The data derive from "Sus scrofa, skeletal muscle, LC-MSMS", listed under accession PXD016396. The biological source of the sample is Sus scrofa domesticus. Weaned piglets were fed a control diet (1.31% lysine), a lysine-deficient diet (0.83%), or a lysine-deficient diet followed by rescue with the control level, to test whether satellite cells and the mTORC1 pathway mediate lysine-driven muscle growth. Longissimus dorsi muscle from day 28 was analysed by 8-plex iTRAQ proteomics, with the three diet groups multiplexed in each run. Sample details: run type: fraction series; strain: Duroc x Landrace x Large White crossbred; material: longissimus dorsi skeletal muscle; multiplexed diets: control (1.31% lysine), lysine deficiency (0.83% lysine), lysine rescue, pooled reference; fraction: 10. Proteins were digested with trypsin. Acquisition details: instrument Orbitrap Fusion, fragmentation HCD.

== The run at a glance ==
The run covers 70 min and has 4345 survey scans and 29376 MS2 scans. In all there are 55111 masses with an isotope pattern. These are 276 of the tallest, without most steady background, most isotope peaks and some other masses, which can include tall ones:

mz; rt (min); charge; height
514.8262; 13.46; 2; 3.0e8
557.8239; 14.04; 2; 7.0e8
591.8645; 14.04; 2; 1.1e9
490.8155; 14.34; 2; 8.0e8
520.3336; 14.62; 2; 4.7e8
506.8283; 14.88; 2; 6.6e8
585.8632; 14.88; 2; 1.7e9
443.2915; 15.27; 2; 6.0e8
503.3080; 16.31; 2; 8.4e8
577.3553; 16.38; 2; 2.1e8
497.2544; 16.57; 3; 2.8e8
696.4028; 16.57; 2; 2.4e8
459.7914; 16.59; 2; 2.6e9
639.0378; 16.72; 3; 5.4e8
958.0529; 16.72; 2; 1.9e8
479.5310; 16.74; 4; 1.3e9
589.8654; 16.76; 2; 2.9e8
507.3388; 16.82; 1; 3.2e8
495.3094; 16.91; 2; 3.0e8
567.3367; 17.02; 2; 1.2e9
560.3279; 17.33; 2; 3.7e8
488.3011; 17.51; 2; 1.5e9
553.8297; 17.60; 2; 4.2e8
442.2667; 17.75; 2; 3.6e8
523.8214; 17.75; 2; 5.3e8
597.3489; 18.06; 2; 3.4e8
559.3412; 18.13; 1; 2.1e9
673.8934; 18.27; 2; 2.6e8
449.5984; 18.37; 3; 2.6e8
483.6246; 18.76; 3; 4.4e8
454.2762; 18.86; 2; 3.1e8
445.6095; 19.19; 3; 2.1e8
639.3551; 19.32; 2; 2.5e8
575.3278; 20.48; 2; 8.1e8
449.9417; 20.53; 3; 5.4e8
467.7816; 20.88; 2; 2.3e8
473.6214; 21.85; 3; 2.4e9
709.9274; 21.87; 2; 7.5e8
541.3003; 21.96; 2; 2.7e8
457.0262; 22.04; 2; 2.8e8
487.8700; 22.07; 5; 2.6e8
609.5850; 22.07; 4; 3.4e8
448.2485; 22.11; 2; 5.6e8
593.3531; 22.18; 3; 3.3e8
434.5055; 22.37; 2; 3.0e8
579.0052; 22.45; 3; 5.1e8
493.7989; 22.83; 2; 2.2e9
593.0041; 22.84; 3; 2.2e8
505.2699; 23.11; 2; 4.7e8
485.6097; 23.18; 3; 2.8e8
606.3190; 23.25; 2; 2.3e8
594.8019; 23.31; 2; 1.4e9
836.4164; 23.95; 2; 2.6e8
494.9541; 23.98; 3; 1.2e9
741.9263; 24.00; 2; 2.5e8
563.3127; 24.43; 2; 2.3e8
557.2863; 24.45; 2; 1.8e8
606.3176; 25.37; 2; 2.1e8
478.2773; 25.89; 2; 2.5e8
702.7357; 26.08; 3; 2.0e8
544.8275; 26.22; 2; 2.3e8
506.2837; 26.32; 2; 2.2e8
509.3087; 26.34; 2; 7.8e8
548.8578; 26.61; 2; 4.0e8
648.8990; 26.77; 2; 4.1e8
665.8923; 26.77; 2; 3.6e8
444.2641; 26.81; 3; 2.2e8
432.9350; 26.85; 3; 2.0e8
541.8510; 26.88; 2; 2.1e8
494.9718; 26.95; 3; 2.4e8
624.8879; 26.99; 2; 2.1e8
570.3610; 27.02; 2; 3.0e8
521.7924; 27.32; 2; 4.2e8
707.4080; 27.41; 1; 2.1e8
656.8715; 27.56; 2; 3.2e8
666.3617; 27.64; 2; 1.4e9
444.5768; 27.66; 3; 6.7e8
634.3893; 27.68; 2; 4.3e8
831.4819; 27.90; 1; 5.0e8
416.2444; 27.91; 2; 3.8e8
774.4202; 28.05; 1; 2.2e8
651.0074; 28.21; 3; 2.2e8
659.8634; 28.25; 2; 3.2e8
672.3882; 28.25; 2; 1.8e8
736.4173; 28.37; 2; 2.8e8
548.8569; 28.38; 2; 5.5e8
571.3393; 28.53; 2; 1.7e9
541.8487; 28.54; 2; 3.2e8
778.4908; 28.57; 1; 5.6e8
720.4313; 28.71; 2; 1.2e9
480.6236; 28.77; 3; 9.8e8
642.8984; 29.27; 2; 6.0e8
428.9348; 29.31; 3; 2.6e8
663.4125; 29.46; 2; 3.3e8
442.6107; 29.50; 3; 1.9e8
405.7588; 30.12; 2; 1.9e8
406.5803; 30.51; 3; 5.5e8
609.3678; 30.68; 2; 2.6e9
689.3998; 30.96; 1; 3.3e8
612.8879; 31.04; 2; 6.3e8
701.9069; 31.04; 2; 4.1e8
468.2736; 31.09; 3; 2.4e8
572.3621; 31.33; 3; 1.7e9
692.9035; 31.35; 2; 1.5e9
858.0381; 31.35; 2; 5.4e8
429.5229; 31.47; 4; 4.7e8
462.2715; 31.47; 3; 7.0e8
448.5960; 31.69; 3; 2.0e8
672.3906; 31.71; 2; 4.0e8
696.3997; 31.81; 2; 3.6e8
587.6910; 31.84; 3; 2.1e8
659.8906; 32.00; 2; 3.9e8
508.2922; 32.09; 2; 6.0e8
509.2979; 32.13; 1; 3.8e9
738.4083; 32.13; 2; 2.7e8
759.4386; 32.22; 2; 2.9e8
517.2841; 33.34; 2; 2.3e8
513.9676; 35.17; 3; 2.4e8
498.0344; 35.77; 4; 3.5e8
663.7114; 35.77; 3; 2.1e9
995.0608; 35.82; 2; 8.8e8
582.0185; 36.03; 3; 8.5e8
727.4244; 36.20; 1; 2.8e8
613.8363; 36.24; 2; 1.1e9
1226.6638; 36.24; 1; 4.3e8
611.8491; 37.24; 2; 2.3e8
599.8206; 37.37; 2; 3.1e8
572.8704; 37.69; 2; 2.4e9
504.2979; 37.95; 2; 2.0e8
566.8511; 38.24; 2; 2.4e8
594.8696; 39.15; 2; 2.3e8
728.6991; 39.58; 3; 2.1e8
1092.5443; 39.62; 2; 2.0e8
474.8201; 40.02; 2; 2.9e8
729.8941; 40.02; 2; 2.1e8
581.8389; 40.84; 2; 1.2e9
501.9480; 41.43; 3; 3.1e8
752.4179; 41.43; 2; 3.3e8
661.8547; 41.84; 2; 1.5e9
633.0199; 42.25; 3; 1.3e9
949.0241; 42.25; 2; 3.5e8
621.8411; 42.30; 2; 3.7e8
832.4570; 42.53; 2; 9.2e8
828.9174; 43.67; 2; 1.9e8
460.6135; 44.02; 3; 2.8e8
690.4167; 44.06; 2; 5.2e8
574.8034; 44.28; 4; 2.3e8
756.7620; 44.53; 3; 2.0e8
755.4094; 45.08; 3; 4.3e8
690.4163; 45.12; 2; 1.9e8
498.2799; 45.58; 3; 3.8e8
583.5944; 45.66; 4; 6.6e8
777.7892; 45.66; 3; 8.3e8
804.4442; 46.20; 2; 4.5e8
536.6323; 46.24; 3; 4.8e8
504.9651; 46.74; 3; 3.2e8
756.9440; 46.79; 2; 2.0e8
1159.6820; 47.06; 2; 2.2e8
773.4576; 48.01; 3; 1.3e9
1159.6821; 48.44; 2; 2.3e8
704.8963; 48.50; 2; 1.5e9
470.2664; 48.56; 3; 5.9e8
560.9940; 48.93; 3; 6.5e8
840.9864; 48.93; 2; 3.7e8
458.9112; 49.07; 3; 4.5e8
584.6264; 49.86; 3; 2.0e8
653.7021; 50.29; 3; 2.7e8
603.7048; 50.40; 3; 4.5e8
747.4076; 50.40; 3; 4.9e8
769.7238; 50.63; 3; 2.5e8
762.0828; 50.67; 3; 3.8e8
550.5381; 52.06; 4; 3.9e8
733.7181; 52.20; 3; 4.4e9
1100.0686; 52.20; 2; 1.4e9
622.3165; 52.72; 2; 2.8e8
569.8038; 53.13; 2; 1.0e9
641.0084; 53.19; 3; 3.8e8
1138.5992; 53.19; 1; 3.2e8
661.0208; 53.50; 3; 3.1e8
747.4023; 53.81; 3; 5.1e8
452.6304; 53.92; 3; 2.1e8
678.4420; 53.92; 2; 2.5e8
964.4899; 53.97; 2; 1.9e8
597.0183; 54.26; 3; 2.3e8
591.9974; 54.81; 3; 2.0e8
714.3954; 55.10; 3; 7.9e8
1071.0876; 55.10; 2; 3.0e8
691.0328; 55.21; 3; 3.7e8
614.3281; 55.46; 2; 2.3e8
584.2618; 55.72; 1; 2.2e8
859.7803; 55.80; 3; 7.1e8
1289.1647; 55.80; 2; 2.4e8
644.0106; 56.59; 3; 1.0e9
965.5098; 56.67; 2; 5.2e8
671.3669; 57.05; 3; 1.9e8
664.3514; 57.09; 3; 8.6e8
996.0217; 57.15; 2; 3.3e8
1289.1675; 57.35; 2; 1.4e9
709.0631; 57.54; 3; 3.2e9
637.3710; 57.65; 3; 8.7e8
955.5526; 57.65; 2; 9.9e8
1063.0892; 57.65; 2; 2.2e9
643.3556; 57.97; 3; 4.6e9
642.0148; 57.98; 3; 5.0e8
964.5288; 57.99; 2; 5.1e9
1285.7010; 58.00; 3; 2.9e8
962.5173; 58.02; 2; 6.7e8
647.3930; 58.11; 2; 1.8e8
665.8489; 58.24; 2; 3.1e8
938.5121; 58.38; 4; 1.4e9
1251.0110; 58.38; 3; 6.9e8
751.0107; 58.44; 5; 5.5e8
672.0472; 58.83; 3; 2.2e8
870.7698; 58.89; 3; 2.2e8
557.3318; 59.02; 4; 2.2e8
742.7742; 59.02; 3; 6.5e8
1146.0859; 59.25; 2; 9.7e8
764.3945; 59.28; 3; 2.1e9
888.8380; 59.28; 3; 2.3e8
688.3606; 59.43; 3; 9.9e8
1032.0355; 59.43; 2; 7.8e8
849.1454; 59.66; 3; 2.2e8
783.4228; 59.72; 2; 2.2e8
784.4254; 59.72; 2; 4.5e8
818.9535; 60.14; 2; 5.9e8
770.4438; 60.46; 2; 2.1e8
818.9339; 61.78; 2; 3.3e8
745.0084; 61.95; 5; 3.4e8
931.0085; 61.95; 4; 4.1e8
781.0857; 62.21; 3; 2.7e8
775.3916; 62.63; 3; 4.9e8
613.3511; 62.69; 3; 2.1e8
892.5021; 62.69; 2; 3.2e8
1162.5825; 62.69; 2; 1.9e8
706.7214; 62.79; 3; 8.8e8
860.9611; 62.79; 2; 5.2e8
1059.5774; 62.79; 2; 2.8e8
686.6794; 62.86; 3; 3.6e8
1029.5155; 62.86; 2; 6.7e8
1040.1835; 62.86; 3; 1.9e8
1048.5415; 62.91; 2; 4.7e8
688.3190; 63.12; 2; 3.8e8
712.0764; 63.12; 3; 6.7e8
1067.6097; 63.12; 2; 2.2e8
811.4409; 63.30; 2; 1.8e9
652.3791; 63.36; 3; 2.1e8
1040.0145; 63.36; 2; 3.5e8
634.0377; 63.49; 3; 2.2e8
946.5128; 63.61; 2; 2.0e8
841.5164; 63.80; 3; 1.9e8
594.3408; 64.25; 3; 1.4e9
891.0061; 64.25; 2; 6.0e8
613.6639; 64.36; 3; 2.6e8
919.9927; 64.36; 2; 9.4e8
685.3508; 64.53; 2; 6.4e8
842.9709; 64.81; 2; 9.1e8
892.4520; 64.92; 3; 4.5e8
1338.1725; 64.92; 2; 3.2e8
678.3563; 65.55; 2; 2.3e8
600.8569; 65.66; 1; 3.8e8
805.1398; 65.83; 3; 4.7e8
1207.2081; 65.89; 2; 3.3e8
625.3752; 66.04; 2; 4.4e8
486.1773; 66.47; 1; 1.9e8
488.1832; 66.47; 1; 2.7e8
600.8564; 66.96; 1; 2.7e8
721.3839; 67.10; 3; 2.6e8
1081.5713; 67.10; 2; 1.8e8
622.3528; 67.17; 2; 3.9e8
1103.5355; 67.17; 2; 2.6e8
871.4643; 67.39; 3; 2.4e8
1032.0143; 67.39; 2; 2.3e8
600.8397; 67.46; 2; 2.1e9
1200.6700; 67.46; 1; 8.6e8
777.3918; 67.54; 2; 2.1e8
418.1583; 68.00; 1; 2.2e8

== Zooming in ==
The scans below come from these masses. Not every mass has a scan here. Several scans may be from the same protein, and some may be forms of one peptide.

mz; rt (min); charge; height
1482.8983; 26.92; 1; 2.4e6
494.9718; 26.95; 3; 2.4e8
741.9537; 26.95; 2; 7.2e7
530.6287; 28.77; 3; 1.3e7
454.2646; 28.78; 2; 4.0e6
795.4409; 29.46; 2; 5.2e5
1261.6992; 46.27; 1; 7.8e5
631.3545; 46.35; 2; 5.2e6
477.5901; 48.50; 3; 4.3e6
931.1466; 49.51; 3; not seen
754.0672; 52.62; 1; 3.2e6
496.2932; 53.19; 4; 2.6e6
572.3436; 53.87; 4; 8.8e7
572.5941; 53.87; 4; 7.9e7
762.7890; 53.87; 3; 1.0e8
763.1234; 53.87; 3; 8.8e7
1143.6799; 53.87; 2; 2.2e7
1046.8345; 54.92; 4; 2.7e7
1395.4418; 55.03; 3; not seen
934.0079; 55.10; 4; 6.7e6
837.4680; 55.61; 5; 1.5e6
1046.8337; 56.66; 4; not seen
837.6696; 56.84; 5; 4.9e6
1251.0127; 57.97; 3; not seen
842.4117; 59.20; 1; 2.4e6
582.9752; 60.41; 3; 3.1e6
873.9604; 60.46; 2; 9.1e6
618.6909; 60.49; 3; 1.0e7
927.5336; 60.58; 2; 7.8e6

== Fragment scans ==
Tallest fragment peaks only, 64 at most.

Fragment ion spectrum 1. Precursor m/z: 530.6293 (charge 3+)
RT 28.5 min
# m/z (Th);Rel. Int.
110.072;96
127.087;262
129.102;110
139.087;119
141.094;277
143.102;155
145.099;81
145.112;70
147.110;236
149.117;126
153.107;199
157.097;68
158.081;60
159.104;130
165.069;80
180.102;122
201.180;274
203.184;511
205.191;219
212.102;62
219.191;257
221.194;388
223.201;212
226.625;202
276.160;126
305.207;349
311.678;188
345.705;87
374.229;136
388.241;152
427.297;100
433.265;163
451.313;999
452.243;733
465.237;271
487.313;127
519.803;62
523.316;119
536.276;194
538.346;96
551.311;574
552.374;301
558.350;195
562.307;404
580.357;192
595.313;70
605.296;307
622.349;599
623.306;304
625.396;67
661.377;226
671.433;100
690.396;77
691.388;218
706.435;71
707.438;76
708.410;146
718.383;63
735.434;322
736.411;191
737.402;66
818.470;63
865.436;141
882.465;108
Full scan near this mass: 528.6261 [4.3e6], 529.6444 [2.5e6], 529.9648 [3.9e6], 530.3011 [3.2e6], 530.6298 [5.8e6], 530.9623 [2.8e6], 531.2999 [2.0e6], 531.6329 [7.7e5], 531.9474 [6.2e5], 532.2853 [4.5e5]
Top hit: [iTRAQ8plex]-M[Oxidation]VALM[Oxidation]QEK[iTRAQ8plex] - 99%
Marked peaks: 451.313 (y1) | 452.243 (b1) | 622.349 (b3) | 551.311 (b2) | 305.207 (tag ion) | 735.434 (b4) | 691.388 (y3-NH3) | 558.350 (b3-CH4SO) | 580.357 (y2) | 708.410 (y3) | 487.313 (b2-CH4SO) | 523.316 (a2) | 882.465 (b5) | 671.433 (b4-CH4SO) | 345.705 (y3-H2O²⁺) | 690.396 (y3-H2O) | 707.438 (a4) | 818.470 (b5-CH4SO)

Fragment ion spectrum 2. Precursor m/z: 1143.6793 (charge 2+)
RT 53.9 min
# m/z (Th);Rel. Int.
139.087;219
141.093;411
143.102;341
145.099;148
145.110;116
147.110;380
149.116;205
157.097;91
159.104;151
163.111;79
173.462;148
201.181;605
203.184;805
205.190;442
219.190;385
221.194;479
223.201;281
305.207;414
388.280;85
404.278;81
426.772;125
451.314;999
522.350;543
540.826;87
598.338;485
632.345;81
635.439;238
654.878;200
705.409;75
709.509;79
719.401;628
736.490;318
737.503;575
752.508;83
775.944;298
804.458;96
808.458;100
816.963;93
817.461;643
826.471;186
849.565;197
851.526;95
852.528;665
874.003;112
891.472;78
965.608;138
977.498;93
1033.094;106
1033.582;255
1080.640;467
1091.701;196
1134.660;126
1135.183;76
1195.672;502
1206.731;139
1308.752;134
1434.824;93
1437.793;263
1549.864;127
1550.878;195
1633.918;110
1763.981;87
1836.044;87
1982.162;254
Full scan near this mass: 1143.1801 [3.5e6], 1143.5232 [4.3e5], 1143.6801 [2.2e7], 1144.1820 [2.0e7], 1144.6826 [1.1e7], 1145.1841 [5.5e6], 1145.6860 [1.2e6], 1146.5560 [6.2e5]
Top hit: [iTRAQ8plex]-K[iTRAQ8plex]DIDDLELTLAK[iTRAQ8plex] - 99%
Marked peaks: 451.314 (y1) | 852.528 (b2) | 817.461 (b9-H2O²⁺) | 719.401 (b7²⁺) | 737.503 (b1) | 522.350 (y2) | 1195.672 (b5) | 1080.640 (b4) | 736.490 (y4) | 775.944 (b8²⁺) | 1437.793 (b7) | 635.439 (y3) | 654.878 (b6²⁺) | 849.565 (y5) | 1091.701 (y7) | 1550.878 (b8) | 826.471 (b9²⁺) | 1206.731 (y8) | 965.608 (b3) | 1308.752 (b6) | 1549.864 (y11) | 1134.660 (p-H2O²⁺) | 874.003 (b10-H2O²⁺) | 1633.918 (b9-H2O) | 1434.824 (y10) | 1836.044 (b11) | 709.509 (a1) | 1135.183 (p-NH3²⁺)

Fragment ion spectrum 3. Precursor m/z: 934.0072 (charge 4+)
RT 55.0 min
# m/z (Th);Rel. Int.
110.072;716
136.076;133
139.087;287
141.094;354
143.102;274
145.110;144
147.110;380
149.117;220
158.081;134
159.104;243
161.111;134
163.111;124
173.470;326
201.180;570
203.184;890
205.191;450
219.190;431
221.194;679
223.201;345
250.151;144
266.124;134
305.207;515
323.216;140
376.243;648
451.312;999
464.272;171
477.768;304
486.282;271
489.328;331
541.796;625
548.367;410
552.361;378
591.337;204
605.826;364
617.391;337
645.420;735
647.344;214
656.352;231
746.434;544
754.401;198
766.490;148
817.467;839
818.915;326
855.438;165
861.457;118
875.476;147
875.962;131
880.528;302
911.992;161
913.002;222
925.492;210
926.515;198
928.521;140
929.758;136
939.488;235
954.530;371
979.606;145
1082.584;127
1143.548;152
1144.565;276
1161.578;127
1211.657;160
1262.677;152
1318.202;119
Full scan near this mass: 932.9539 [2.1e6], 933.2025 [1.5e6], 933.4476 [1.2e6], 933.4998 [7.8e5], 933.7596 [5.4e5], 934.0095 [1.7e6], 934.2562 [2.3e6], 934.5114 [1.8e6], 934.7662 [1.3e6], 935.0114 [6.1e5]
Top hit: [iTRAQ8plex]-ALQEAHQQTLD[Dehydrated]DLQAEEDK[iTRAQ8plex]VNTLTK[iTRAQ8plex] - 40% or [iTRAQ8plex]-ALQEAHQQTLDD[Dehydrated]LQAEEDK[iTRAQ8plex]VNTLTK[iTRAQ8plex] - 40% or [iTRAQ8plex]-ALQEAHQQT[Dehydrated]LDDLQAEEDK[iTRAQ8plex]VNTLTK[iTRAQ8plex] - 10%
Marked peaks under the best match: 451.312 (y1) | 817.467 (b5) | 110.072 (imm. H) | 376.243 (b1) | 541.796 (b7²⁺) | 746.434 (b4) | 552.361 (y2) | 954.530 (b6) | 605.826 (b8²⁺) | 617.391 (b3) | 489.328 (b2) | 818.915 (b12²⁺) | 477.768 (b6²⁺) | 880.528 (y5) | 939.488 (b14²⁺) | 656.352 (b9²⁺) | 647.344 (b9-H2O²⁺) | 1211.657 (y16²⁺) | 766.490 (y4) | 979.606 (y6) | 928.521 (y11²⁺) | 929.758 (p-NH3⁴⁺) | 266.124 (internal-HQ) | 1161.578 (b18²⁺) | 1082.584 (b7)

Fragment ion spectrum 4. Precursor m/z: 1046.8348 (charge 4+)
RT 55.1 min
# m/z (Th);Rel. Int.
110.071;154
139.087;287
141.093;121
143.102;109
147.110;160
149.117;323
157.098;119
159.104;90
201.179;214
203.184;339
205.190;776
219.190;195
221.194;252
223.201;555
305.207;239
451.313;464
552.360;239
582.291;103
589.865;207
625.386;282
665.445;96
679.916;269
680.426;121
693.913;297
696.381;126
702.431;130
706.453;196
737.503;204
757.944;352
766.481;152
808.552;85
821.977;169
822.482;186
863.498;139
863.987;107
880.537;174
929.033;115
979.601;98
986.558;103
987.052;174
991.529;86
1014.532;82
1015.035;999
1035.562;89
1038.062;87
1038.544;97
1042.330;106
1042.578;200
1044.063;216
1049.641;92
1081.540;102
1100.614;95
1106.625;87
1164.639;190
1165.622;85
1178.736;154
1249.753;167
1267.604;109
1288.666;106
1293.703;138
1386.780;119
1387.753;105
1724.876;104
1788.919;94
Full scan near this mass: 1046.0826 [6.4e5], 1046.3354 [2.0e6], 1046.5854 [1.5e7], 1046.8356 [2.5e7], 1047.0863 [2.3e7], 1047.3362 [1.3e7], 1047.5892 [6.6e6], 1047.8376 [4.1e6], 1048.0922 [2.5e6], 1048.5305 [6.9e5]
Top hit: [iTRAQ8plex]-K[iTRAQ8plex]ALQEAHQQTLDDLQAEEDK[iTRAQ8plex]VNTLTK[iTRAQ8plex] isolated at M+1 - 99%
Marked peaks: 451.313 (y1) | 757.944 (b8²⁺) | 693.913 (b7²⁺) | 625.386 (b6²⁺) | 552.360 (y2) | 1044.063 (b13²⁺) | 589.865 (b5²⁺) | 737.503 (b1) | 1042.578 (p-NH3⁴⁺ 13C) | 706.453 (y7²⁺) | 1164.639 (b15²⁺) | 822.482 (b9²⁺ 13C) | 880.537 (y5) | 987.052 (b12²⁺ 13C) | 821.977 (b9²⁺) | 1249.753 (b6) | 1178.736 (b5) | 110.071 (imm. H) | 766.481 (y4) | 863.498 (y5-NH3) | 696.381 (b13³⁺) | 929.033 (b11²⁺) | 863.987 (b10-NH3²⁺) | 1042.330 (p-NH3⁴⁺) | 986.558 (b12²⁺) | 979.601 (y6) | 665.445 (y3) | 1100.614 (b14²⁺) | 1035.562 (b13-NH3²⁺) | 1106.625 (y14²⁺) | 808.552 (b2)

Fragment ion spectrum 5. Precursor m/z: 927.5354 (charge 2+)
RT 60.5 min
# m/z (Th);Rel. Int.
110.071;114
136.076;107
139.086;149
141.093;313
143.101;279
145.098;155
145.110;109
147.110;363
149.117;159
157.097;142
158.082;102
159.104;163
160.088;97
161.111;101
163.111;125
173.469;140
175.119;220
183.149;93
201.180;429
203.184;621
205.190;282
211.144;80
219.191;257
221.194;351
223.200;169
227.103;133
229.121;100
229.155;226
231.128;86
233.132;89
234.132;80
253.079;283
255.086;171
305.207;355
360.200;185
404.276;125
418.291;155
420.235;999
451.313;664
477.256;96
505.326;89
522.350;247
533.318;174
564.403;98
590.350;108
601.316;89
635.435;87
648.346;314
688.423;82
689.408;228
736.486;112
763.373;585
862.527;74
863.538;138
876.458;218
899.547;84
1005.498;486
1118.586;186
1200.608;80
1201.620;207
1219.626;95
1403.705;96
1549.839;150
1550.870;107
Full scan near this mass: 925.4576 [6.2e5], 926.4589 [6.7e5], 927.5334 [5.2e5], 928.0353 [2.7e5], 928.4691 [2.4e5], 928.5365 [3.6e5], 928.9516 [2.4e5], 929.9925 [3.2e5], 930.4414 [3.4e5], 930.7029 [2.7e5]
Compared with scan 2, the neutral mass is about 432.29 Da lighter. Shared peaks include that scan's y1, y2, y3 and y4. Moved by the same mass: that scan's b2 to 420.235 (b1 here), b3 to 533.318 (b2 here), b4 to 648.346 (b3 here), b5 to 763.373 (b4 here), b6 to 876.458 (b5 here).
Top hit: [iTRAQ8plex]-DIDDLELTLAK[iTRAQ8plex] - 99%
Marked peaks: 420.235 (b1) | 451.313 (y1) | 763.373 (b4) | 1005.498 (b6) | 648.346 (b3) | 522.350 (y2) | 876.458 (b5) | 1201.620 (b8-H2O) | 1118.586 (b7) | 533.318 (b2) | 736.486 (y4) | 1219.626 (b8) | 505.326 (a2) | 635.435 (y3)

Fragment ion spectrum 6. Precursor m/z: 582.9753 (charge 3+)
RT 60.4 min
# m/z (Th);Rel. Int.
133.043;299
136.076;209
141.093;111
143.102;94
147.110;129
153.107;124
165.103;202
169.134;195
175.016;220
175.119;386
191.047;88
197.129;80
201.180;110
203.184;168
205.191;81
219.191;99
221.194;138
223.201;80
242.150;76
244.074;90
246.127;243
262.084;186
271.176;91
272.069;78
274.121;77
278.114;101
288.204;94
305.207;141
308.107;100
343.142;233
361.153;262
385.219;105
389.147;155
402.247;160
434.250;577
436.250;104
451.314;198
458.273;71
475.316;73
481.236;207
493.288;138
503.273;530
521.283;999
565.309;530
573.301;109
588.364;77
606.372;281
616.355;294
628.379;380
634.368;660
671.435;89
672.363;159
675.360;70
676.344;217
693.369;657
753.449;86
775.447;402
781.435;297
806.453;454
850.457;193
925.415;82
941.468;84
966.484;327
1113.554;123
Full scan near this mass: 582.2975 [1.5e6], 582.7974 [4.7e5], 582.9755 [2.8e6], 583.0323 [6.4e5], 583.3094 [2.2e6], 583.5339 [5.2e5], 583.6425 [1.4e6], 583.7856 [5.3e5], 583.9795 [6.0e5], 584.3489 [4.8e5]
Top hit: [iTRAQ8plex]-ESIFC[Carbamidomethyl]IQYNIR - 99%
Marked peaks: 521.283 (b2) | 634.368 (b3) | 693.369 (y5) | 503.273 (b2-H2O) | 565.309 (y4) | 806.453 (y6) | 175.119 (y1) | 966.484 (y7) | 133.043 (imm. C(cam)) | 781.435 (b4) | 616.355 (b3-H2O) | 606.372 (a3) | 246.127 (internal-C[Carbamidomethyl]I-CO) | 676.344 (y5-NH3) | 136.076 (imm. Y) | 402.247 (y3) | 493.288 (a2) | 1113.554 (y8) | 385.219 (y3-NH3) | 278.114 (internal-YN) | 308.107 (internal-FC[Carbamidomethyl]) | 288.204 (y2) | 271.176 (y2-NH3) | 753.449 (a4) | 941.468 (b5) | 274.121 (internal-C[Carbamidomethyl]I) | 242.150 (internal-IQ)

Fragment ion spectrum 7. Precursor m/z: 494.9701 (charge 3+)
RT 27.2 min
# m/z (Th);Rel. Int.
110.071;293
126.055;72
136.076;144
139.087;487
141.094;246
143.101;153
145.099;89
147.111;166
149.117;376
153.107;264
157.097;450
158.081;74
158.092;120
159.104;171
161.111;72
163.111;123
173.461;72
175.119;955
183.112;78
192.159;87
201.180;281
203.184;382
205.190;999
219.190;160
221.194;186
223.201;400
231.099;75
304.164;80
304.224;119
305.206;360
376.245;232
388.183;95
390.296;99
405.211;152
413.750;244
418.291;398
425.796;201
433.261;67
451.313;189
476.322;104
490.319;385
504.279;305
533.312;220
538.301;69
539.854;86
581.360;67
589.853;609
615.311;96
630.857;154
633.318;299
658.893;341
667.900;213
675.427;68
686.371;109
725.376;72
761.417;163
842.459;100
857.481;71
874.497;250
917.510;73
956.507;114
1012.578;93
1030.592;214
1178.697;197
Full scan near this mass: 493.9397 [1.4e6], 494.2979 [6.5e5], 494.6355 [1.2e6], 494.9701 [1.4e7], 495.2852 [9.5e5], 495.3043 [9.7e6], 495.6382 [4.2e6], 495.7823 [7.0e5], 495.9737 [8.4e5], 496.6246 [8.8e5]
Top hit: [iTRAQ8plex]-IK[iTRAQ8plex]EVTER - 99%
Marked peaks: 175.119 (y1) | 418.291 (b1) | 490.319 (b3²⁺) | 504.279 (y4) | 633.318 (y5) | 533.312 (y6²⁺) | 425.796 (b2²⁺) | 405.211 (y3) | 158.092 (y1-NH3) | 390.296 (a1) | 615.311 (y5-H2O) | 388.183 (y3-NH3) | 539.854 (b4²⁺) | 304.164 (y2)

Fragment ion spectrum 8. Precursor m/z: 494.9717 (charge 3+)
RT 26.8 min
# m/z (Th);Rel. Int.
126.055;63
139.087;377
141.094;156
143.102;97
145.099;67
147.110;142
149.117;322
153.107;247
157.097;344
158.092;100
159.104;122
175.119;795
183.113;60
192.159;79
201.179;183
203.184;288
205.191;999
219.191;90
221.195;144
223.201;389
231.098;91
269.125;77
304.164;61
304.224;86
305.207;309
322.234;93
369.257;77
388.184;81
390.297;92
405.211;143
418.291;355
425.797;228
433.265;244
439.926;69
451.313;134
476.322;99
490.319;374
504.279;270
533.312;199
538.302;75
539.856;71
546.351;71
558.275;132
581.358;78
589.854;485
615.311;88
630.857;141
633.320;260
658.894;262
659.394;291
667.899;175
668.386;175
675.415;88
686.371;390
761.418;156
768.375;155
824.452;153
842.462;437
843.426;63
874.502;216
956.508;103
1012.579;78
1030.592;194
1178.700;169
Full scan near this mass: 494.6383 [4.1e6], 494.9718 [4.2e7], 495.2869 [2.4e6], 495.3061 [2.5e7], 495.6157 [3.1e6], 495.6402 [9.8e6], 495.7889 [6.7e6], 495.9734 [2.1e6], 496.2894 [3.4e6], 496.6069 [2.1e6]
Same precursor as scan 7 and at about the same time. Shared peaks include scan 7's b3²⁺, b4²⁺, y1, y2, y3, y4, y5 and y6²⁺.
Top hit: [iTRAQ8plex]-IK[iTRAQ8plex]EVTER - 99%
Marked peaks: 175.119 (y1) | 490.319 (b3²⁺) | 418.291 (b1) | 504.279 (y4) | 633.320 (y5) | 425.797 (b2²⁺) | 533.312 (y6²⁺) | 405.211 (y3) | 158.092 (y1-NH3) | 390.297 (a1) | 615.311 (y5-H2O) | 388.184 (y3-NH3) | 539.856 (b4²⁺) | 304.164 (y2)

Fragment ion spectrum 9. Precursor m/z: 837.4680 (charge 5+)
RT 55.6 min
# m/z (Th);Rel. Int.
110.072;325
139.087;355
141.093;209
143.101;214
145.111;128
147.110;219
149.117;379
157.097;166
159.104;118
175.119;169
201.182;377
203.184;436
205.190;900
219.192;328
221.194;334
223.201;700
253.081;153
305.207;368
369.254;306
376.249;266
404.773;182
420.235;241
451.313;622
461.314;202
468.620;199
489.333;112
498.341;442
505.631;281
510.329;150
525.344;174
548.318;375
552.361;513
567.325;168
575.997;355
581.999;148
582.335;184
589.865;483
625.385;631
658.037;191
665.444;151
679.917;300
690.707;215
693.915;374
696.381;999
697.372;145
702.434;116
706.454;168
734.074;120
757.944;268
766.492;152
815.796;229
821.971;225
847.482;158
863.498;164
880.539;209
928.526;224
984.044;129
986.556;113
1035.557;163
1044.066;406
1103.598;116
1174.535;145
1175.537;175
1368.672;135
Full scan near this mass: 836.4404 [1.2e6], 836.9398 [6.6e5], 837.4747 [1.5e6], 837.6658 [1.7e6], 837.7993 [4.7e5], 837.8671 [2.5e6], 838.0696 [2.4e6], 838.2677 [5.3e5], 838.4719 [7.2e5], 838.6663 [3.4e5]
Top hit: [iTRAQ8plex]-K[iTRAQ8plex]ALQEAHQQTLDDLQAEEDK[iTRAQ8plex]VNTLTK[iTRAQ8plex] - 99%
Marked peaks: 696.381 (b13³⁺) | 625.385 (b6²⁺) | 451.313 (y1) | 552.361 (y2) | 589.865 (b5²⁺) | 1044.066 (b13²⁺) | 548.318 (b9³⁺) | 693.915 (b7²⁺) | 110.072 (imm. H) | 369.254 (b1²⁺) | 505.631 (b8³⁺) | 757.944 (b8²⁺) | 821.971 (b9²⁺) | 928.526 (y11²⁺) | 880.539 (y5) | 461.314 (b3²⁺) | 658.037 (b12³⁺) | 582.335 (b10³⁺ 13C) | 404.773 (b2²⁺) | 525.344 (b4²⁺) | 706.454 (y7²⁺) | 863.498 (y5-NH3) | 1035.557 (b13-NH3²⁺) | 766.492 (y4) | 665.444 (y3) | 581.999 (b10³⁺) | 984.044 (y12-NH3²⁺) | 734.074 (b14³⁺) | 986.556 (b12²⁺)

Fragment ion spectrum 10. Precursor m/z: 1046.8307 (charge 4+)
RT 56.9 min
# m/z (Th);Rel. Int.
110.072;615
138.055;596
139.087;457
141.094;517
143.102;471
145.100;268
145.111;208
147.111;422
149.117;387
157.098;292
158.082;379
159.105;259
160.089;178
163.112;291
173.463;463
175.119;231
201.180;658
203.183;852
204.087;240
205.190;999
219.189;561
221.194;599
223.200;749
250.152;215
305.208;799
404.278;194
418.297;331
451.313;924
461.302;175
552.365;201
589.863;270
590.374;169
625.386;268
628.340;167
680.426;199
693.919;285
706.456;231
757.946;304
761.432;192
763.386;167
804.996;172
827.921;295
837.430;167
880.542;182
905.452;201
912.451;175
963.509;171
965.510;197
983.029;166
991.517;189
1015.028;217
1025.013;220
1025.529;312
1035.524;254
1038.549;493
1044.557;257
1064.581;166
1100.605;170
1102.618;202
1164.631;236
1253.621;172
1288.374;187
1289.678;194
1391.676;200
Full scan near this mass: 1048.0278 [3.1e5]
Top hit: [iTRAQ8plex]-K[iTRAQ8plex]ALQEAHQQTLDDLQAEEDK[iTRAQ8plex]VNTLTK[iTRAQ8plex] isolated at M+1 - 75%
Marked peaks: 451.313 (y1) | 110.072 (imm. H) | 757.946 (b8²⁺) | 693.919 (b7²⁺) | 589.863 (b5²⁺) | 625.386 (b6²⁺) | 1164.631 (b15²⁺) | 706.456 (y7²⁺) | 552.365 (y2) | 880.542 (y5) | 1100.605 (b14²⁺)

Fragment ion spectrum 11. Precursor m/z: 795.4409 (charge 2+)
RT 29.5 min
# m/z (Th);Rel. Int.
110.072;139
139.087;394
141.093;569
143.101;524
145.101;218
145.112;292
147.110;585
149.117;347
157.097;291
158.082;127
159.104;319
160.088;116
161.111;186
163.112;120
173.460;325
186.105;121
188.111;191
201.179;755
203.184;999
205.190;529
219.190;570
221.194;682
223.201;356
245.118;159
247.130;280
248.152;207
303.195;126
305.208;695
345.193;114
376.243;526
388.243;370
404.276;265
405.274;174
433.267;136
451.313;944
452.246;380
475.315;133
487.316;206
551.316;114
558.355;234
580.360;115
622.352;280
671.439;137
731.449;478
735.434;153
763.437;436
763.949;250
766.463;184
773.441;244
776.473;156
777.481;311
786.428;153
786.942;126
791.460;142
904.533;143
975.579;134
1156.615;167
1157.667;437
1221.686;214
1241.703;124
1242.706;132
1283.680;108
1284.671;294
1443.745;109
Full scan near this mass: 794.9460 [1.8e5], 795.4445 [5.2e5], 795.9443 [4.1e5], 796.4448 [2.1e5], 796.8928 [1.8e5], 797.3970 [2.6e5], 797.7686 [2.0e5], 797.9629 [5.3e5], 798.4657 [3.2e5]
Same neutral mass as scan 1, at another charge. The peaks in common include that scan's b1, b2, b3, b4, y1 and y2.
Top hit: [iTRAQ8plex]-M[Oxidation]VALM[Oxidation]QEK[iTRAQ8plex] - 90%
Marked peaks: 451.313 (y1) | 452.246 (b1) | 622.352 (b3) | 558.355 (b3-CH4SO) | 487.316 (b2-CH4SO) | 735.434 (b4) | 786.428 (p-H2O²⁺) | 904.533 (y5-CH4SO) | 671.439 (b4-CH4SO) | 975.579 (y6-CH4SO) | 580.360 (y2) | 551.316 (b2)

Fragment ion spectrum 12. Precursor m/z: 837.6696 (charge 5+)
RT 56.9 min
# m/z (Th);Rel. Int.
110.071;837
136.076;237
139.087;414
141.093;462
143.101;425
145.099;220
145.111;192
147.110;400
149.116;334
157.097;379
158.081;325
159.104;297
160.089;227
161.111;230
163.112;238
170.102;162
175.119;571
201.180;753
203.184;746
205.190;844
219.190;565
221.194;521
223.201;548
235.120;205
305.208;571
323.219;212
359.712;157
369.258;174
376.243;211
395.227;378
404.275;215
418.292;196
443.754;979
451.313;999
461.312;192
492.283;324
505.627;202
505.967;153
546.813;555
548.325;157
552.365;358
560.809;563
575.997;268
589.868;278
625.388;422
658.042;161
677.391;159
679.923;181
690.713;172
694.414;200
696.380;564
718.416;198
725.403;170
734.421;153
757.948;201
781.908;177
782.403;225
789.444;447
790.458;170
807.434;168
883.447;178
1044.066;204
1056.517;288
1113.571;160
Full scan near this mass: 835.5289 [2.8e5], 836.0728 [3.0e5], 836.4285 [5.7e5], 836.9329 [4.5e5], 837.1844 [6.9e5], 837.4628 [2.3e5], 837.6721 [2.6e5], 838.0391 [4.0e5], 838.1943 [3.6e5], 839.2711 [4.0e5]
Top hit: [iTRAQ8plex]-K[iTRAQ8plex]ALQEAHQQTLDDLQAEEDK[iTRAQ8plex]VNTLTK[iTRAQ8plex] isolated at M+1 - 85%
Marked peaks: 451.313 (y1) | 110.071 (imm. H) | 696.380 (b13³⁺) | 625.388 (b6²⁺) | 552.365 (y2) | 589.868 (b5²⁺) | 1044.066 (b13²⁺) | 505.627 (b8³⁺) | 757.948 (b8²⁺) | 461.312 (b3²⁺) | 369.258 (b1²⁺) | 658.042 (b12³⁺) | 548.325 (b9³⁺)

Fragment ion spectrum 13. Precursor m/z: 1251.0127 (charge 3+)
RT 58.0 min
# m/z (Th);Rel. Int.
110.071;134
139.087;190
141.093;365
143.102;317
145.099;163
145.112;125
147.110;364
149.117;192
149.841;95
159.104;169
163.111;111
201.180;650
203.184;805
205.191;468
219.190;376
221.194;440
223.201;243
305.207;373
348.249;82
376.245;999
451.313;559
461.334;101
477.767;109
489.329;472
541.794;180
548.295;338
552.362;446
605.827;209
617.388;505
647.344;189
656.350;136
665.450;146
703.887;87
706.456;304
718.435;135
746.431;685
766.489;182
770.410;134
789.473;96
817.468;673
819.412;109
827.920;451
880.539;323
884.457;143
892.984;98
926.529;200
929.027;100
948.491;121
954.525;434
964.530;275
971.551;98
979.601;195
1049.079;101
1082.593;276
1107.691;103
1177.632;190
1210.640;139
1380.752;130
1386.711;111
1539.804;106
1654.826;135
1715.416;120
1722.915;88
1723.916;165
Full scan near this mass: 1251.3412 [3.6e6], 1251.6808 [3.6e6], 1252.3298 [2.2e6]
Compared with scan 9, the neutral mass is about 432.29 Da lighter. Shared peaks include scan 9's y1, y2, y3, y4, y5 and y7²⁺. Moved by the same mass, divided by the ion's charge: scan 9's b7²⁺ to 477.767 (b6²⁺ here), b8²⁺ to 541.794 (b7²⁺ here), b9²⁺ to 605.827 (b8²⁺ here), b12²⁺ to 770.410 (b11²⁺ here), b13²⁺ to 827.920 (b12²⁺ here).
Top hit: [iTRAQ8plex]-ALQEAHQQTLDDLQAEEDK[iTRAQ8plex]VNTLTK[iTRAQ8plex] - 99%
Marked peaks: 376.245 (b1) | 746.431 (b4) | 817.468 (b5) | 451.313 (y1) | 617.388 (b3) | 489.329 (b2) | 827.920 (b12²⁺) | 552.362 (y2) | 954.525 (b6) | 880.539 (y5) | 706.456 (y7²⁺) | 1082.593 (b7) | 605.827 (b8²⁺) | 926.529 (a6) | 979.601 (y6) | 647.344 (b9-H2O²⁺) | 766.489 (y4) | 541.794 (b7²⁺) | 665.450 (y3) | 884.457 (b13²⁺) | 1210.640 (b8) | 656.350 (b9²⁺) | 718.435 (a4) | 1654.826 (b12) | 110.071 (imm. H) | 770.410 (b11²⁺) | 948.491 (b14²⁺) | 1386.711 (b19²⁺) | 819.412 (b12-NH3²⁺) | 477.767 (b6²⁺) | 1539.804 (b11) | 461.334 (a2) | 1049.079 (y13²⁺) | 789.473 (a5) | 703.887 (b10-H2O²⁺) | 348.249 (a1)

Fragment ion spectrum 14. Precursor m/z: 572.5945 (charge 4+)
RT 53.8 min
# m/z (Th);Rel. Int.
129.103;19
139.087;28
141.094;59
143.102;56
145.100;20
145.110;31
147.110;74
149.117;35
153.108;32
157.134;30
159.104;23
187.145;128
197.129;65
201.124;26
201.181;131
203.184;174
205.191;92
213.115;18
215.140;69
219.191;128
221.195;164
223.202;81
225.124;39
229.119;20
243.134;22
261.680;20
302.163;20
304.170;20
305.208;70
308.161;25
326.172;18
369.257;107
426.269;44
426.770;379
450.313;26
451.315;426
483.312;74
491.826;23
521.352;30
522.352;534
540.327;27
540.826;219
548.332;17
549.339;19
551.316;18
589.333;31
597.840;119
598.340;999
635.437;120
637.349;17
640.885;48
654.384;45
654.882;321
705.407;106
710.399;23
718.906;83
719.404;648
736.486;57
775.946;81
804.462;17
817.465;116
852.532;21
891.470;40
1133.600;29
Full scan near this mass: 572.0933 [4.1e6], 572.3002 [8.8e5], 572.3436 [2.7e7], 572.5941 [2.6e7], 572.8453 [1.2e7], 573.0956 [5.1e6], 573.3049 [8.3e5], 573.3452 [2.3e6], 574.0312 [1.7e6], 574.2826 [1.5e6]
Top hit: [iTRAQ8plex]-K[iTRAQ8plex]DIDDLELTLAK[iTRAQ8plex] isolated at M+1 - 99%
Marked peaks: 598.340 (b5²⁺) | 719.404 (b7²⁺) | 522.352 (y2) | 451.315 (y1) | 426.770 (b2²⁺) | 654.882 (b6²⁺) | 540.826 (b4²⁺) | 187.145 (internal-LT-CO) | 635.437 (y3) | 817.465 (b9-H2O²⁺) | 369.257 (b1²⁺) | 775.946 (b8²⁺) | 483.312 (b3²⁺) | 305.208 (tag ion) | 215.140 (internal-LT) | 197.129 (internal-LT-H2O) | 736.486 (y4) | 225.124 (internal-LE-H2O) | 589.333 (b5-H2O²⁺) | 201.124 (internal-DI-CO) | 710.399 (b7-H2O²⁺) | 243.134 (internal-LE) | 852.532 (b2) | 229.119 (internal-DI) | 261.680 (y2²⁺)

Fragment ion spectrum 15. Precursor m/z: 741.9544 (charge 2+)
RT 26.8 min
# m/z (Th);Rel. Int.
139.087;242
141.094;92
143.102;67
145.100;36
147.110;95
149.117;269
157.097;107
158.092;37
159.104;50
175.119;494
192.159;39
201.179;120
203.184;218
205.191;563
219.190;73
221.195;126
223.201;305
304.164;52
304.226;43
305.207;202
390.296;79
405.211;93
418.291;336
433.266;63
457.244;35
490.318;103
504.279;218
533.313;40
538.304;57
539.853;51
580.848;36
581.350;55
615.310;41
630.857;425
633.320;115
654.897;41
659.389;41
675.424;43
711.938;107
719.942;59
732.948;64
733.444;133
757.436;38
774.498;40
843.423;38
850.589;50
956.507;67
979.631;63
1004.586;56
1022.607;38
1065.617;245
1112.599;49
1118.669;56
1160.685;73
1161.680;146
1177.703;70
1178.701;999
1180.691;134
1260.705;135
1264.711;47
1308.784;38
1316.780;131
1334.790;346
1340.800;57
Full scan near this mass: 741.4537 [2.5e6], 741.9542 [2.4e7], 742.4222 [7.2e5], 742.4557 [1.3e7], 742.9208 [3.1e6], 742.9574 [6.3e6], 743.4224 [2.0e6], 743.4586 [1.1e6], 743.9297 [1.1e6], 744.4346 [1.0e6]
The same neutral mass as scan 8, at another charge and at about the same time. Recurring here: that scan's b1, b4²⁺, y1, y2, y3, y4, y5 and y6²⁺.
Top hit: [iTRAQ8plex]-IK[iTRAQ8plex]EVTER - 98%
Marked peaks: 175.119 (y1) | 418.291 (b1) | 1065.617 (y6) | 504.279 (y4) | 733.444 (p-NH3²⁺) | 633.320 (y5) | 405.211 (y3) | 390.296 (a1) | 732.948 (p-H2O²⁺) | 979.631 (b3) | 304.164 (y2) | 539.853 (b4²⁺) | 850.589 (b2) | 654.897 (b6²⁺) | 615.310 (y5-H2O) | 533.313 (y6²⁺) | 1308.784 (b6) | 158.092 (y1-NH3)

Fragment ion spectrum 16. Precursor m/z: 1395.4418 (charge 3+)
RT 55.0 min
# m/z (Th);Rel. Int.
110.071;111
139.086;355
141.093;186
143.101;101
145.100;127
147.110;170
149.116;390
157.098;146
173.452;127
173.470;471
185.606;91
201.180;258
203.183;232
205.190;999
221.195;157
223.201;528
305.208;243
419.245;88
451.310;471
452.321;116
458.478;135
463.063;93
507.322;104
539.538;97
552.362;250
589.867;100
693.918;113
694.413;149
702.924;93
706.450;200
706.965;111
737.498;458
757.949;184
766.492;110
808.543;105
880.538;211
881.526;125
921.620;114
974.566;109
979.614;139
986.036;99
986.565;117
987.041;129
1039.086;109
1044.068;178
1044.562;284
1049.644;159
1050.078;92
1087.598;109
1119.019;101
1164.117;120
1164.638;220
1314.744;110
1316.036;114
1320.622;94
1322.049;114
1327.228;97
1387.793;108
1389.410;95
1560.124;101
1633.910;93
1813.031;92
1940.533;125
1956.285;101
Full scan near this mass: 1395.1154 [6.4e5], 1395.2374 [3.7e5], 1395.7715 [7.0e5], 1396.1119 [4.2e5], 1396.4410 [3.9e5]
Top hit: [iTRAQ8plex]-K[iTRAQ8plex]ALQEAHQQTLDDLQAEEDK[iTRAQ8plex]VNTLTK[iTRAQ8plex] isolated at M+1 - 95%
Marked peaks: 451.310 (y1) | 737.498 (b1) | 1044.562 (b13²⁺ 13C) | 552.362 (y2) | 305.208 (tag ion) | 1164.638 (b15²⁺) | 880.538 (y5) | 706.450 (y7²⁺) | 757.949 (b8²⁺) | 1044.068 (b13²⁺) | 694.413 (b7²⁺ 13C) | 979.614 (y6) | 1164.117 (y15²⁺) | 986.565 (b12²⁺) | 452.321 (b3-H2O²⁺) | 921.620 (b3) | 693.918 (b7²⁺) | 110.071 (imm. H) | 766.492 (y4) | 808.543 (b2) | 589.867 (b5²⁺) | 1389.410 (p-NH3³⁺)

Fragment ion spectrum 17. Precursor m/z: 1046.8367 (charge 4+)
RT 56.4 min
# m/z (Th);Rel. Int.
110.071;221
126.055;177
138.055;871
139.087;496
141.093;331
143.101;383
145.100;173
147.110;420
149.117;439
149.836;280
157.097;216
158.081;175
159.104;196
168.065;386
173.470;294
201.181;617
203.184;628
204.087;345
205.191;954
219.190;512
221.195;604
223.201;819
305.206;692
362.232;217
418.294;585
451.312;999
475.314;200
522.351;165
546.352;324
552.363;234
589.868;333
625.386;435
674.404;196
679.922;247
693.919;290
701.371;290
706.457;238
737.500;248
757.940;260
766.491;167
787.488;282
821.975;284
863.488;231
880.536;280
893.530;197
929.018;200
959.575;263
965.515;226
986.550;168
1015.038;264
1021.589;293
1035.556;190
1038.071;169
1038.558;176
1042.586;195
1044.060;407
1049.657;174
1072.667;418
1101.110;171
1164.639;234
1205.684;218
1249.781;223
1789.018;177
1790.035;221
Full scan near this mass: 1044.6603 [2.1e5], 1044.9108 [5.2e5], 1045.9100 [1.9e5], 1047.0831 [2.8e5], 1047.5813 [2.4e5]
Top hit: [iTRAQ8plex]-K[iTRAQ8plex]ALQEAHQQTLDDLQAEEDK[iTRAQ8plex]VNTLTK[iTRAQ8plex] isolated at M+1 - 98%
Marked peaks: 451.312 (y1) | 625.386 (b6²⁺) | 1044.060 (b13²⁺) | 589.868 (b5²⁺) | 693.919 (b7²⁺) | 821.975 (b9²⁺) | 880.536 (y5) | 757.940 (b8²⁺) | 737.500 (b1) | 706.457 (y7²⁺) | 552.363 (y2) | 1164.639 (b15²⁺) | 863.488 (b10-H2O²⁺) | 1249.781 (b6) | 110.071 (imm. H) | 1035.556 (b13-NH3²⁺) | 986.550 (b12²⁺) | 766.491 (y4)

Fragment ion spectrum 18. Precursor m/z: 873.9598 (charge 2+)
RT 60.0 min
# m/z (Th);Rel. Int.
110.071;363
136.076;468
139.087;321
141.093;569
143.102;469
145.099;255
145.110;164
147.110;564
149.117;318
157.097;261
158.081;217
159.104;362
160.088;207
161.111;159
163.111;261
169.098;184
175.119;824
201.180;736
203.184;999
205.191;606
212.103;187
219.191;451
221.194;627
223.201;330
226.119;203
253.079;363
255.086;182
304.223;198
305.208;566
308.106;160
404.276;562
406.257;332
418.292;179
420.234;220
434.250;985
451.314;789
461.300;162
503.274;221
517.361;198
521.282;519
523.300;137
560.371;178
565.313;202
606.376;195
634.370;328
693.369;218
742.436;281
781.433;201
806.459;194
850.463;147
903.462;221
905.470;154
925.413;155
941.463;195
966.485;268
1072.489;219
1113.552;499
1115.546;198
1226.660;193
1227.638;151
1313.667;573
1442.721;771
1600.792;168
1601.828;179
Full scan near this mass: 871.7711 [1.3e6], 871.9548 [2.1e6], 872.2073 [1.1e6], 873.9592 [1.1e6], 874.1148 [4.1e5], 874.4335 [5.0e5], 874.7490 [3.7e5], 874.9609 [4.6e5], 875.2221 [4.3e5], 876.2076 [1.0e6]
Same neutral mass as scan 6, in a different charge state and at about the same time. Recurring here: scan 6's b4, b5, y1, y4, y5, y6, y7 and y8.
Top hit: [iTRAQ8plex]-ESIFC[Carbamidomethyl]IQYNIR - 99%
Marked peaks: 434.250 (b1) | 175.119 (y1) | 1442.721 (b9-NH3) | 1313.667 (y10) | 521.282 (b2) | 1113.552 (y8) | 136.076 (imm. Y) | 406.257 (a1) | 634.370 (b3) | 966.485 (y7) | 503.274 (b2-H2O) | 693.369 (y5) | 565.313 (y4) | 781.433 (b4) | 606.376 (a3) | 941.463 (b5) | 806.459 (y6)

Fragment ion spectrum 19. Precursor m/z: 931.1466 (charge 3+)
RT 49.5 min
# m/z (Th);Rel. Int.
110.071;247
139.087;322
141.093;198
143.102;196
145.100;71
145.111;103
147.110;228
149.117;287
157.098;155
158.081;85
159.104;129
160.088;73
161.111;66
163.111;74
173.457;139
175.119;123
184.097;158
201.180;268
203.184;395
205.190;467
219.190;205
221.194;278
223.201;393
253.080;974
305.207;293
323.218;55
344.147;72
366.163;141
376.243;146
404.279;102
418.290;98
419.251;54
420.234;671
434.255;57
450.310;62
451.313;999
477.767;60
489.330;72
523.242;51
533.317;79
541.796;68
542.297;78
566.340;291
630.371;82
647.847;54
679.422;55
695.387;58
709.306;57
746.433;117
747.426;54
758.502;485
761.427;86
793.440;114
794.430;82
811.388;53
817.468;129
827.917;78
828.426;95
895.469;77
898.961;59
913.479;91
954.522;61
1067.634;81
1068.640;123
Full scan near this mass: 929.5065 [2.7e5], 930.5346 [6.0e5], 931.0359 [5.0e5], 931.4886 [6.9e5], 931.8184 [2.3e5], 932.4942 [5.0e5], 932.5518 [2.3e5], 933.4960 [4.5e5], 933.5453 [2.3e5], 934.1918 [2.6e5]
Top hit: [iTRAQ8plex]-ALQEAHQQTLDDLQAEEDK[iTRAQ8plex] isolated at M+1 - 95%
Marked peaks: 451.313 (y1) | 566.340 (y2) | 110.071 (imm. H) | 376.243 (b1) | 817.468 (b5) | 746.433 (b4) | 828.426 (b12²⁺ 13C) | 542.297 (b7²⁺ 13C) | 827.917 (b12²⁺) | 895.469 (y5) | 489.330 (b2) | 344.147 (internal-LDD) | 541.796 (b7²⁺) | 954.522 (b6) | 477.767 (b6²⁺) | 695.387 (y3) | 647.847 (b9-NH3²⁺)

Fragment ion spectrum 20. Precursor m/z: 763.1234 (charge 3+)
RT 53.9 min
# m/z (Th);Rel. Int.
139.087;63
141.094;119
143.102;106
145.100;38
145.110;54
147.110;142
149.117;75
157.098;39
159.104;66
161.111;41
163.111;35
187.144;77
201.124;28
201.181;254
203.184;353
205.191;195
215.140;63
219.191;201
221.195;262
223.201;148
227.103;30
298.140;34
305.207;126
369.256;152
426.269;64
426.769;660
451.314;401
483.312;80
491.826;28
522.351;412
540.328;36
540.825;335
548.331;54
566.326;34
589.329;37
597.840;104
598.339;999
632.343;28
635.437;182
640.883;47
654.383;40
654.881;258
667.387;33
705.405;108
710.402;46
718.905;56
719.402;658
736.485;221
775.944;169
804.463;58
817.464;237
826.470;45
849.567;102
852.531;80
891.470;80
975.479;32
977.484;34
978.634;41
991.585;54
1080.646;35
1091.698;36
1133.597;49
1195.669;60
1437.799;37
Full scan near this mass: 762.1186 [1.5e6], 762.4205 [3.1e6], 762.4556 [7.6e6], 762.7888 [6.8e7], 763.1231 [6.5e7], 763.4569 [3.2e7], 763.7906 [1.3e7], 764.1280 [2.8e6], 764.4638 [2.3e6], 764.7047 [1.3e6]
Top hit: [iTRAQ8plex]-K[iTRAQ8plex]DIDDLELTLAK[iTRAQ8plex] isolated at M+1 - 99%
Marked peaks: 598.339 (b5²⁺) | 426.769 (b2²⁺) | 719.402 (b7²⁺) | 522.351 (y2) | 451.314 (y1) | 540.825 (b4²⁺) | 654.881 (b6²⁺) | 817.464 (b9-H2O²⁺) | 736.485 (y4) | 635.437 (y3) | 775.944 (b8²⁺) | 369.256 (b1²⁺) | 849.567 (y5) | 483.312 (b3²⁺) | 852.531 (b2) | 187.144 (internal-LT-CO) | 215.140 (internal-LT) | 1195.669 (b5) | 710.402 (b7-H2O²⁺) | 826.470 (b9²⁺) | 589.329 (b5-H2O²⁺) | 1437.799 (b7) | 1091.698 (y7) | 1080.646 (b4)

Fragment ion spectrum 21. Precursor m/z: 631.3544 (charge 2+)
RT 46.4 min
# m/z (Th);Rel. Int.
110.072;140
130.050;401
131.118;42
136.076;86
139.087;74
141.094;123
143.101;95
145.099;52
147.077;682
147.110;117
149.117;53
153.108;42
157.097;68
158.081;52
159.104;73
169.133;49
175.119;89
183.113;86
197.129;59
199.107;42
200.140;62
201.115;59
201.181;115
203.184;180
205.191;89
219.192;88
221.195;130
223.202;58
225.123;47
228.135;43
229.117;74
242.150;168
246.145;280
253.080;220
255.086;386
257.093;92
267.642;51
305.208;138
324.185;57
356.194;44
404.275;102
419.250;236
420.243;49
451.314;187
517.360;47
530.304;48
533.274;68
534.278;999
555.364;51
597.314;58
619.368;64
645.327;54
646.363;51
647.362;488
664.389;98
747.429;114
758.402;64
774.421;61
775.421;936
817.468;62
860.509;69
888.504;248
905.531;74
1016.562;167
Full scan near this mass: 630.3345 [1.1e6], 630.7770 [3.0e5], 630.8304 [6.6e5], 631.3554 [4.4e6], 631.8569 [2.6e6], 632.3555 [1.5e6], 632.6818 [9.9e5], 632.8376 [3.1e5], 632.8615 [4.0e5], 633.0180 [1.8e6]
Top hit: [iTRAQ8plex]-NDLQLQVQ - 99%
Marked peaks: 534.278 (b2) | 775.421 (b4) | 147.077 (y1) | 647.362 (b3) | 130.050 (y1-NH3) | 246.145 (y2) | 888.504 (b5) | 419.250 (b1) | 242.150 (internal-LQ) | 1016.562 (b6) | 747.429 (a4) | 229.117 (y2-NH3) | 860.509 (a5) | 758.402 (b4-NH3) | 619.368 (a3) | 228.135 (y2-H2O)

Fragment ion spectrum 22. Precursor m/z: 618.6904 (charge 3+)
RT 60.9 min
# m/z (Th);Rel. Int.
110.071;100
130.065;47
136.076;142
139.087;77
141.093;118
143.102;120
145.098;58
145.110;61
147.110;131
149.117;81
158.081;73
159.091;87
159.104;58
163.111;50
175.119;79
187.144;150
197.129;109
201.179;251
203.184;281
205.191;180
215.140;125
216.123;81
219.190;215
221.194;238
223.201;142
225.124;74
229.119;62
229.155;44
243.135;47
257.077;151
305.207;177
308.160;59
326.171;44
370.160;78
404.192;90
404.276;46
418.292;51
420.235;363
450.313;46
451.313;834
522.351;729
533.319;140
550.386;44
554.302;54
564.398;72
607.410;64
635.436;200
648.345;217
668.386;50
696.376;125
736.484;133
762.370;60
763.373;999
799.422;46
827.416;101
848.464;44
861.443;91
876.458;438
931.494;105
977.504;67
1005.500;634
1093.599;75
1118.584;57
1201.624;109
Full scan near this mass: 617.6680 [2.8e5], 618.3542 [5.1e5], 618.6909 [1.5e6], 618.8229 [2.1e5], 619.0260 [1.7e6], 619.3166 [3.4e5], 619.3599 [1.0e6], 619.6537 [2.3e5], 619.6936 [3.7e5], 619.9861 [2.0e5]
Same neutral mass as scan 5, in a different charge state and at about the same time. The peaks in common include that scan's b4, b5, b6, b7, y1, y2, y3 and y4.
Top hit: [iTRAQ8plex]-DIDDLELTLAK[iTRAQ8plex] - 99%
Marked peaks: 763.373 (b4) | 451.313 (y1) | 522.351 (y2) | 1005.500 (b6) | 876.458 (b5) | 420.235 (b1) | 648.345 (b3) | 635.436 (y3) | 187.144 (internal-LT-CO) | 533.319 (b2) | 736.484 (y4) | 215.140 (internal-LT) | 197.129 (internal-LT-H2O) | 1201.624 (b8-H2O) | 225.124 (internal-LE-H2O) | 977.504 (a6) | 229.119 (internal-ID) | 1118.584 (b7) | 243.135 (internal-LE) | 848.464 (a5)

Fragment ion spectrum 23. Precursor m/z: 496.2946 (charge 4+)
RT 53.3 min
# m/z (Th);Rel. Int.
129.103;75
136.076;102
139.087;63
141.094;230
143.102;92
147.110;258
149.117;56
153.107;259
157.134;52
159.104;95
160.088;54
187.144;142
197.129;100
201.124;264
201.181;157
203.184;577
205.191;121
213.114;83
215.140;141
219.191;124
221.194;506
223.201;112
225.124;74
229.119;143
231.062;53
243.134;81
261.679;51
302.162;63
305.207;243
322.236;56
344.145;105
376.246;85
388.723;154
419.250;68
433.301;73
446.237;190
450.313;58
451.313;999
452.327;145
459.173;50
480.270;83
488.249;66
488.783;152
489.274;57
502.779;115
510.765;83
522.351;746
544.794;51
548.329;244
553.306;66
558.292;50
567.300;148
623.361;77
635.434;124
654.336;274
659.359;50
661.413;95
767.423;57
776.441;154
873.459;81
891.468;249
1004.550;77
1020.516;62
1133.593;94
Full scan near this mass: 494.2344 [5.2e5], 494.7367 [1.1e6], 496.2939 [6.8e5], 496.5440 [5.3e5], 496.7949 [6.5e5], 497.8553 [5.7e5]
Compared with scan 2, this peptide measures about 304.19 Da lighter. The peaks in common include scan 2's y1, y2 and y3. Moved by the same mass: that scan's b2 to 548.329, b3 to 661.413, b4 to 776.441, b5 to 891.468, b6 to 1004.550.
Top hit: K[iTRAQ8plex]DIDDLELTLAK[iTRAQ8plex] - 75% or [iTRAQ8plex]-KDIDDLELTLAK[iTRAQ8plex] - 20%
Marked peaks under the best match: 451.313 (y1) | 522.351 (y2) | 891.468 (b5) | 548.329 (b2) | 446.237 (b5²⁺) | 776.441 (b4) | 388.723 (b4²⁺) | 567.300 (b7²⁺) | 635.434 (y3) | 502.779 (b6²⁺) | 344.145 (internal-DID) | 661.413 (b3) | 1133.593 (b7) | 873.459 (b5-H2O) | 1004.550 (b6) | 433.301 (y1-H2O) | 261.679 (y2²⁺) | 558.292 (b7-H2O²⁺)

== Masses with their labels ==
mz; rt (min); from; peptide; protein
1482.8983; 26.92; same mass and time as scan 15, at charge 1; [iTRAQ8plex]-IK[iTRAQ8plex]EVTER; MYH1 (or a close relative)
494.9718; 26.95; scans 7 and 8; [iTRAQ8plex]-IK[iTRAQ8plex]EVTER; MYH1 (or a close relative)
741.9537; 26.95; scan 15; [iTRAQ8plex]-IK[iTRAQ8plex]EVTER; MYH1 (or a close relative)
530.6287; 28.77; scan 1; [iTRAQ8plex]-M[Oxidation]VALM[Oxidation]QEK[iTRAQ8plex]; MYH1 (or a close relative)
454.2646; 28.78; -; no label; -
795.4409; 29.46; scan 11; [iTRAQ8plex]-M[Oxidation]VALM[Oxidation]QEK[iTRAQ8plex]; MYH1 (or a close relative)
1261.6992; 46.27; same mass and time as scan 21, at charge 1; [iTRAQ8plex]-NDLQLQVQ; MYH1 (or a close relative)
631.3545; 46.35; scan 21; [iTRAQ8plex]-NDLQLQVQ; MYH1 (or a close relative)
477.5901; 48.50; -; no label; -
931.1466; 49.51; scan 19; [iTRAQ8plex]-ALQEAHQQTLDDLQAEEDK[iTRAQ8plex] isolated at M+1; MYH1 (or a close relative)
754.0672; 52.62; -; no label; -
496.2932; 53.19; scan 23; K[iTRAQ8plex]DIDDLELTLAK[iTRAQ8plex] (site uncertain); MYH1 (or a close relative)
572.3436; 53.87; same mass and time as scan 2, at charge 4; [iTRAQ8plex]-K[iTRAQ8plex]DIDDLELTLAK[iTRAQ8plex]; MYH1 (or a close relative)
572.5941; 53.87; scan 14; [iTRAQ8plex]-K[iTRAQ8plex]DIDDLELTLAK[iTRAQ8plex] isolated at M+1; MYH1 (or a close relative)
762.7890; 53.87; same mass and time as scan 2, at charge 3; [iTRAQ8plex]-K[iTRAQ8plex]DIDDLELTLAK[iTRAQ8plex]; MYH1 (or a close relative)
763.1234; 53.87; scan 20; [iTRAQ8plex]-K[iTRAQ8plex]DIDDLELTLAK[iTRAQ8plex] isolated at M+1; MYH1 (or a close relative)
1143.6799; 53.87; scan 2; [iTRAQ8plex]-K[iTRAQ8plex]DIDDLELTLAK[iTRAQ8plex]; MYH1 (or a close relative)
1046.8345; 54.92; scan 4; [iTRAQ8plex]-K[iTRAQ8plex]ALQEAHQQTLDDLQAEEDK[iTRAQ8plex]VNTLTK[iTRAQ8plex] isolated at M+1; MYH1 (or a close relative)
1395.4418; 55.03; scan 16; [iTRAQ8plex]-K[iTRAQ8plex]ALQEAHQQTLDDLQAEEDK[iTRAQ8plex]VNTLTK[iTRAQ8plex] isolated at M+1; MYH1 (or a close relative)
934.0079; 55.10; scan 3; [iTRAQ8plex]-ALQEAHQQTLD[Dehydrated]DLQAEEDK[iTRAQ8plex]VNTLTK[iTRAQ8plex] (site uncertain); MYH1 (or a close relative)
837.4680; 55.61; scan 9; [iTRAQ8plex]-K[iTRAQ8plex]ALQEAHQQTLDDLQAEEDK[iTRAQ8plex]VNTLTK[iTRAQ8plex]; MYH1 (or a close relative)
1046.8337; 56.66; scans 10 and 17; [iTRAQ8plex]-K[iTRAQ8plex]ALQEAHQQTLDDLQAEEDK[iTRAQ8plex]VNTLTK[iTRAQ8plex] isolated at M+1; MYH1 (or a close relative)
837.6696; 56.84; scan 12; [iTRAQ8plex]-K[iTRAQ8plex]ALQEAHQQTLDDLQAEEDK[iTRAQ8plex]VNTLTK[iTRAQ8plex] isolated at M+1; MYH1 (or a close relative)
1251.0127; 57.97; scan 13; [iTRAQ8plex]-ALQEAHQQTLDDLQAEEDK[iTRAQ8plex]VNTLTK[iTRAQ8plex]; MYH1 (or a close relative)
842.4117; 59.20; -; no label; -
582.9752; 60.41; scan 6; [iTRAQ8plex]-ESIFC[Carbamidomethyl]IQYNIR; MYH1 (or a close relative)
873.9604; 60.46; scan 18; [iTRAQ8plex]-ESIFC[Carbamidomethyl]IQYNIR; MYH1 (or a close relative)
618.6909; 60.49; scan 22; [iTRAQ8plex]-DIDDLELTLAK[iTRAQ8plex]; MYH1 (or a close relative)
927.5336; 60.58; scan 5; [iTRAQ8plex]-DIDDLELTLAK[iTRAQ8plex]; MYH1 (or a close relative)

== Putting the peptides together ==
- Scans 1, 2, 3, 4, 5, 6, 7, 8, 9, 11, 12, 13, 14, 15, 16, 17, 18, 19, 20, 21, 22 and 23: 9 peptides of Myosin-1 (MYH1, Q9TV61). These scans cover residues 813-823, 881-896, 923-929, 956-967 and 1001-1026 of its 1939 residues. Each could also come from a close relative. Scan 10 may belong here too.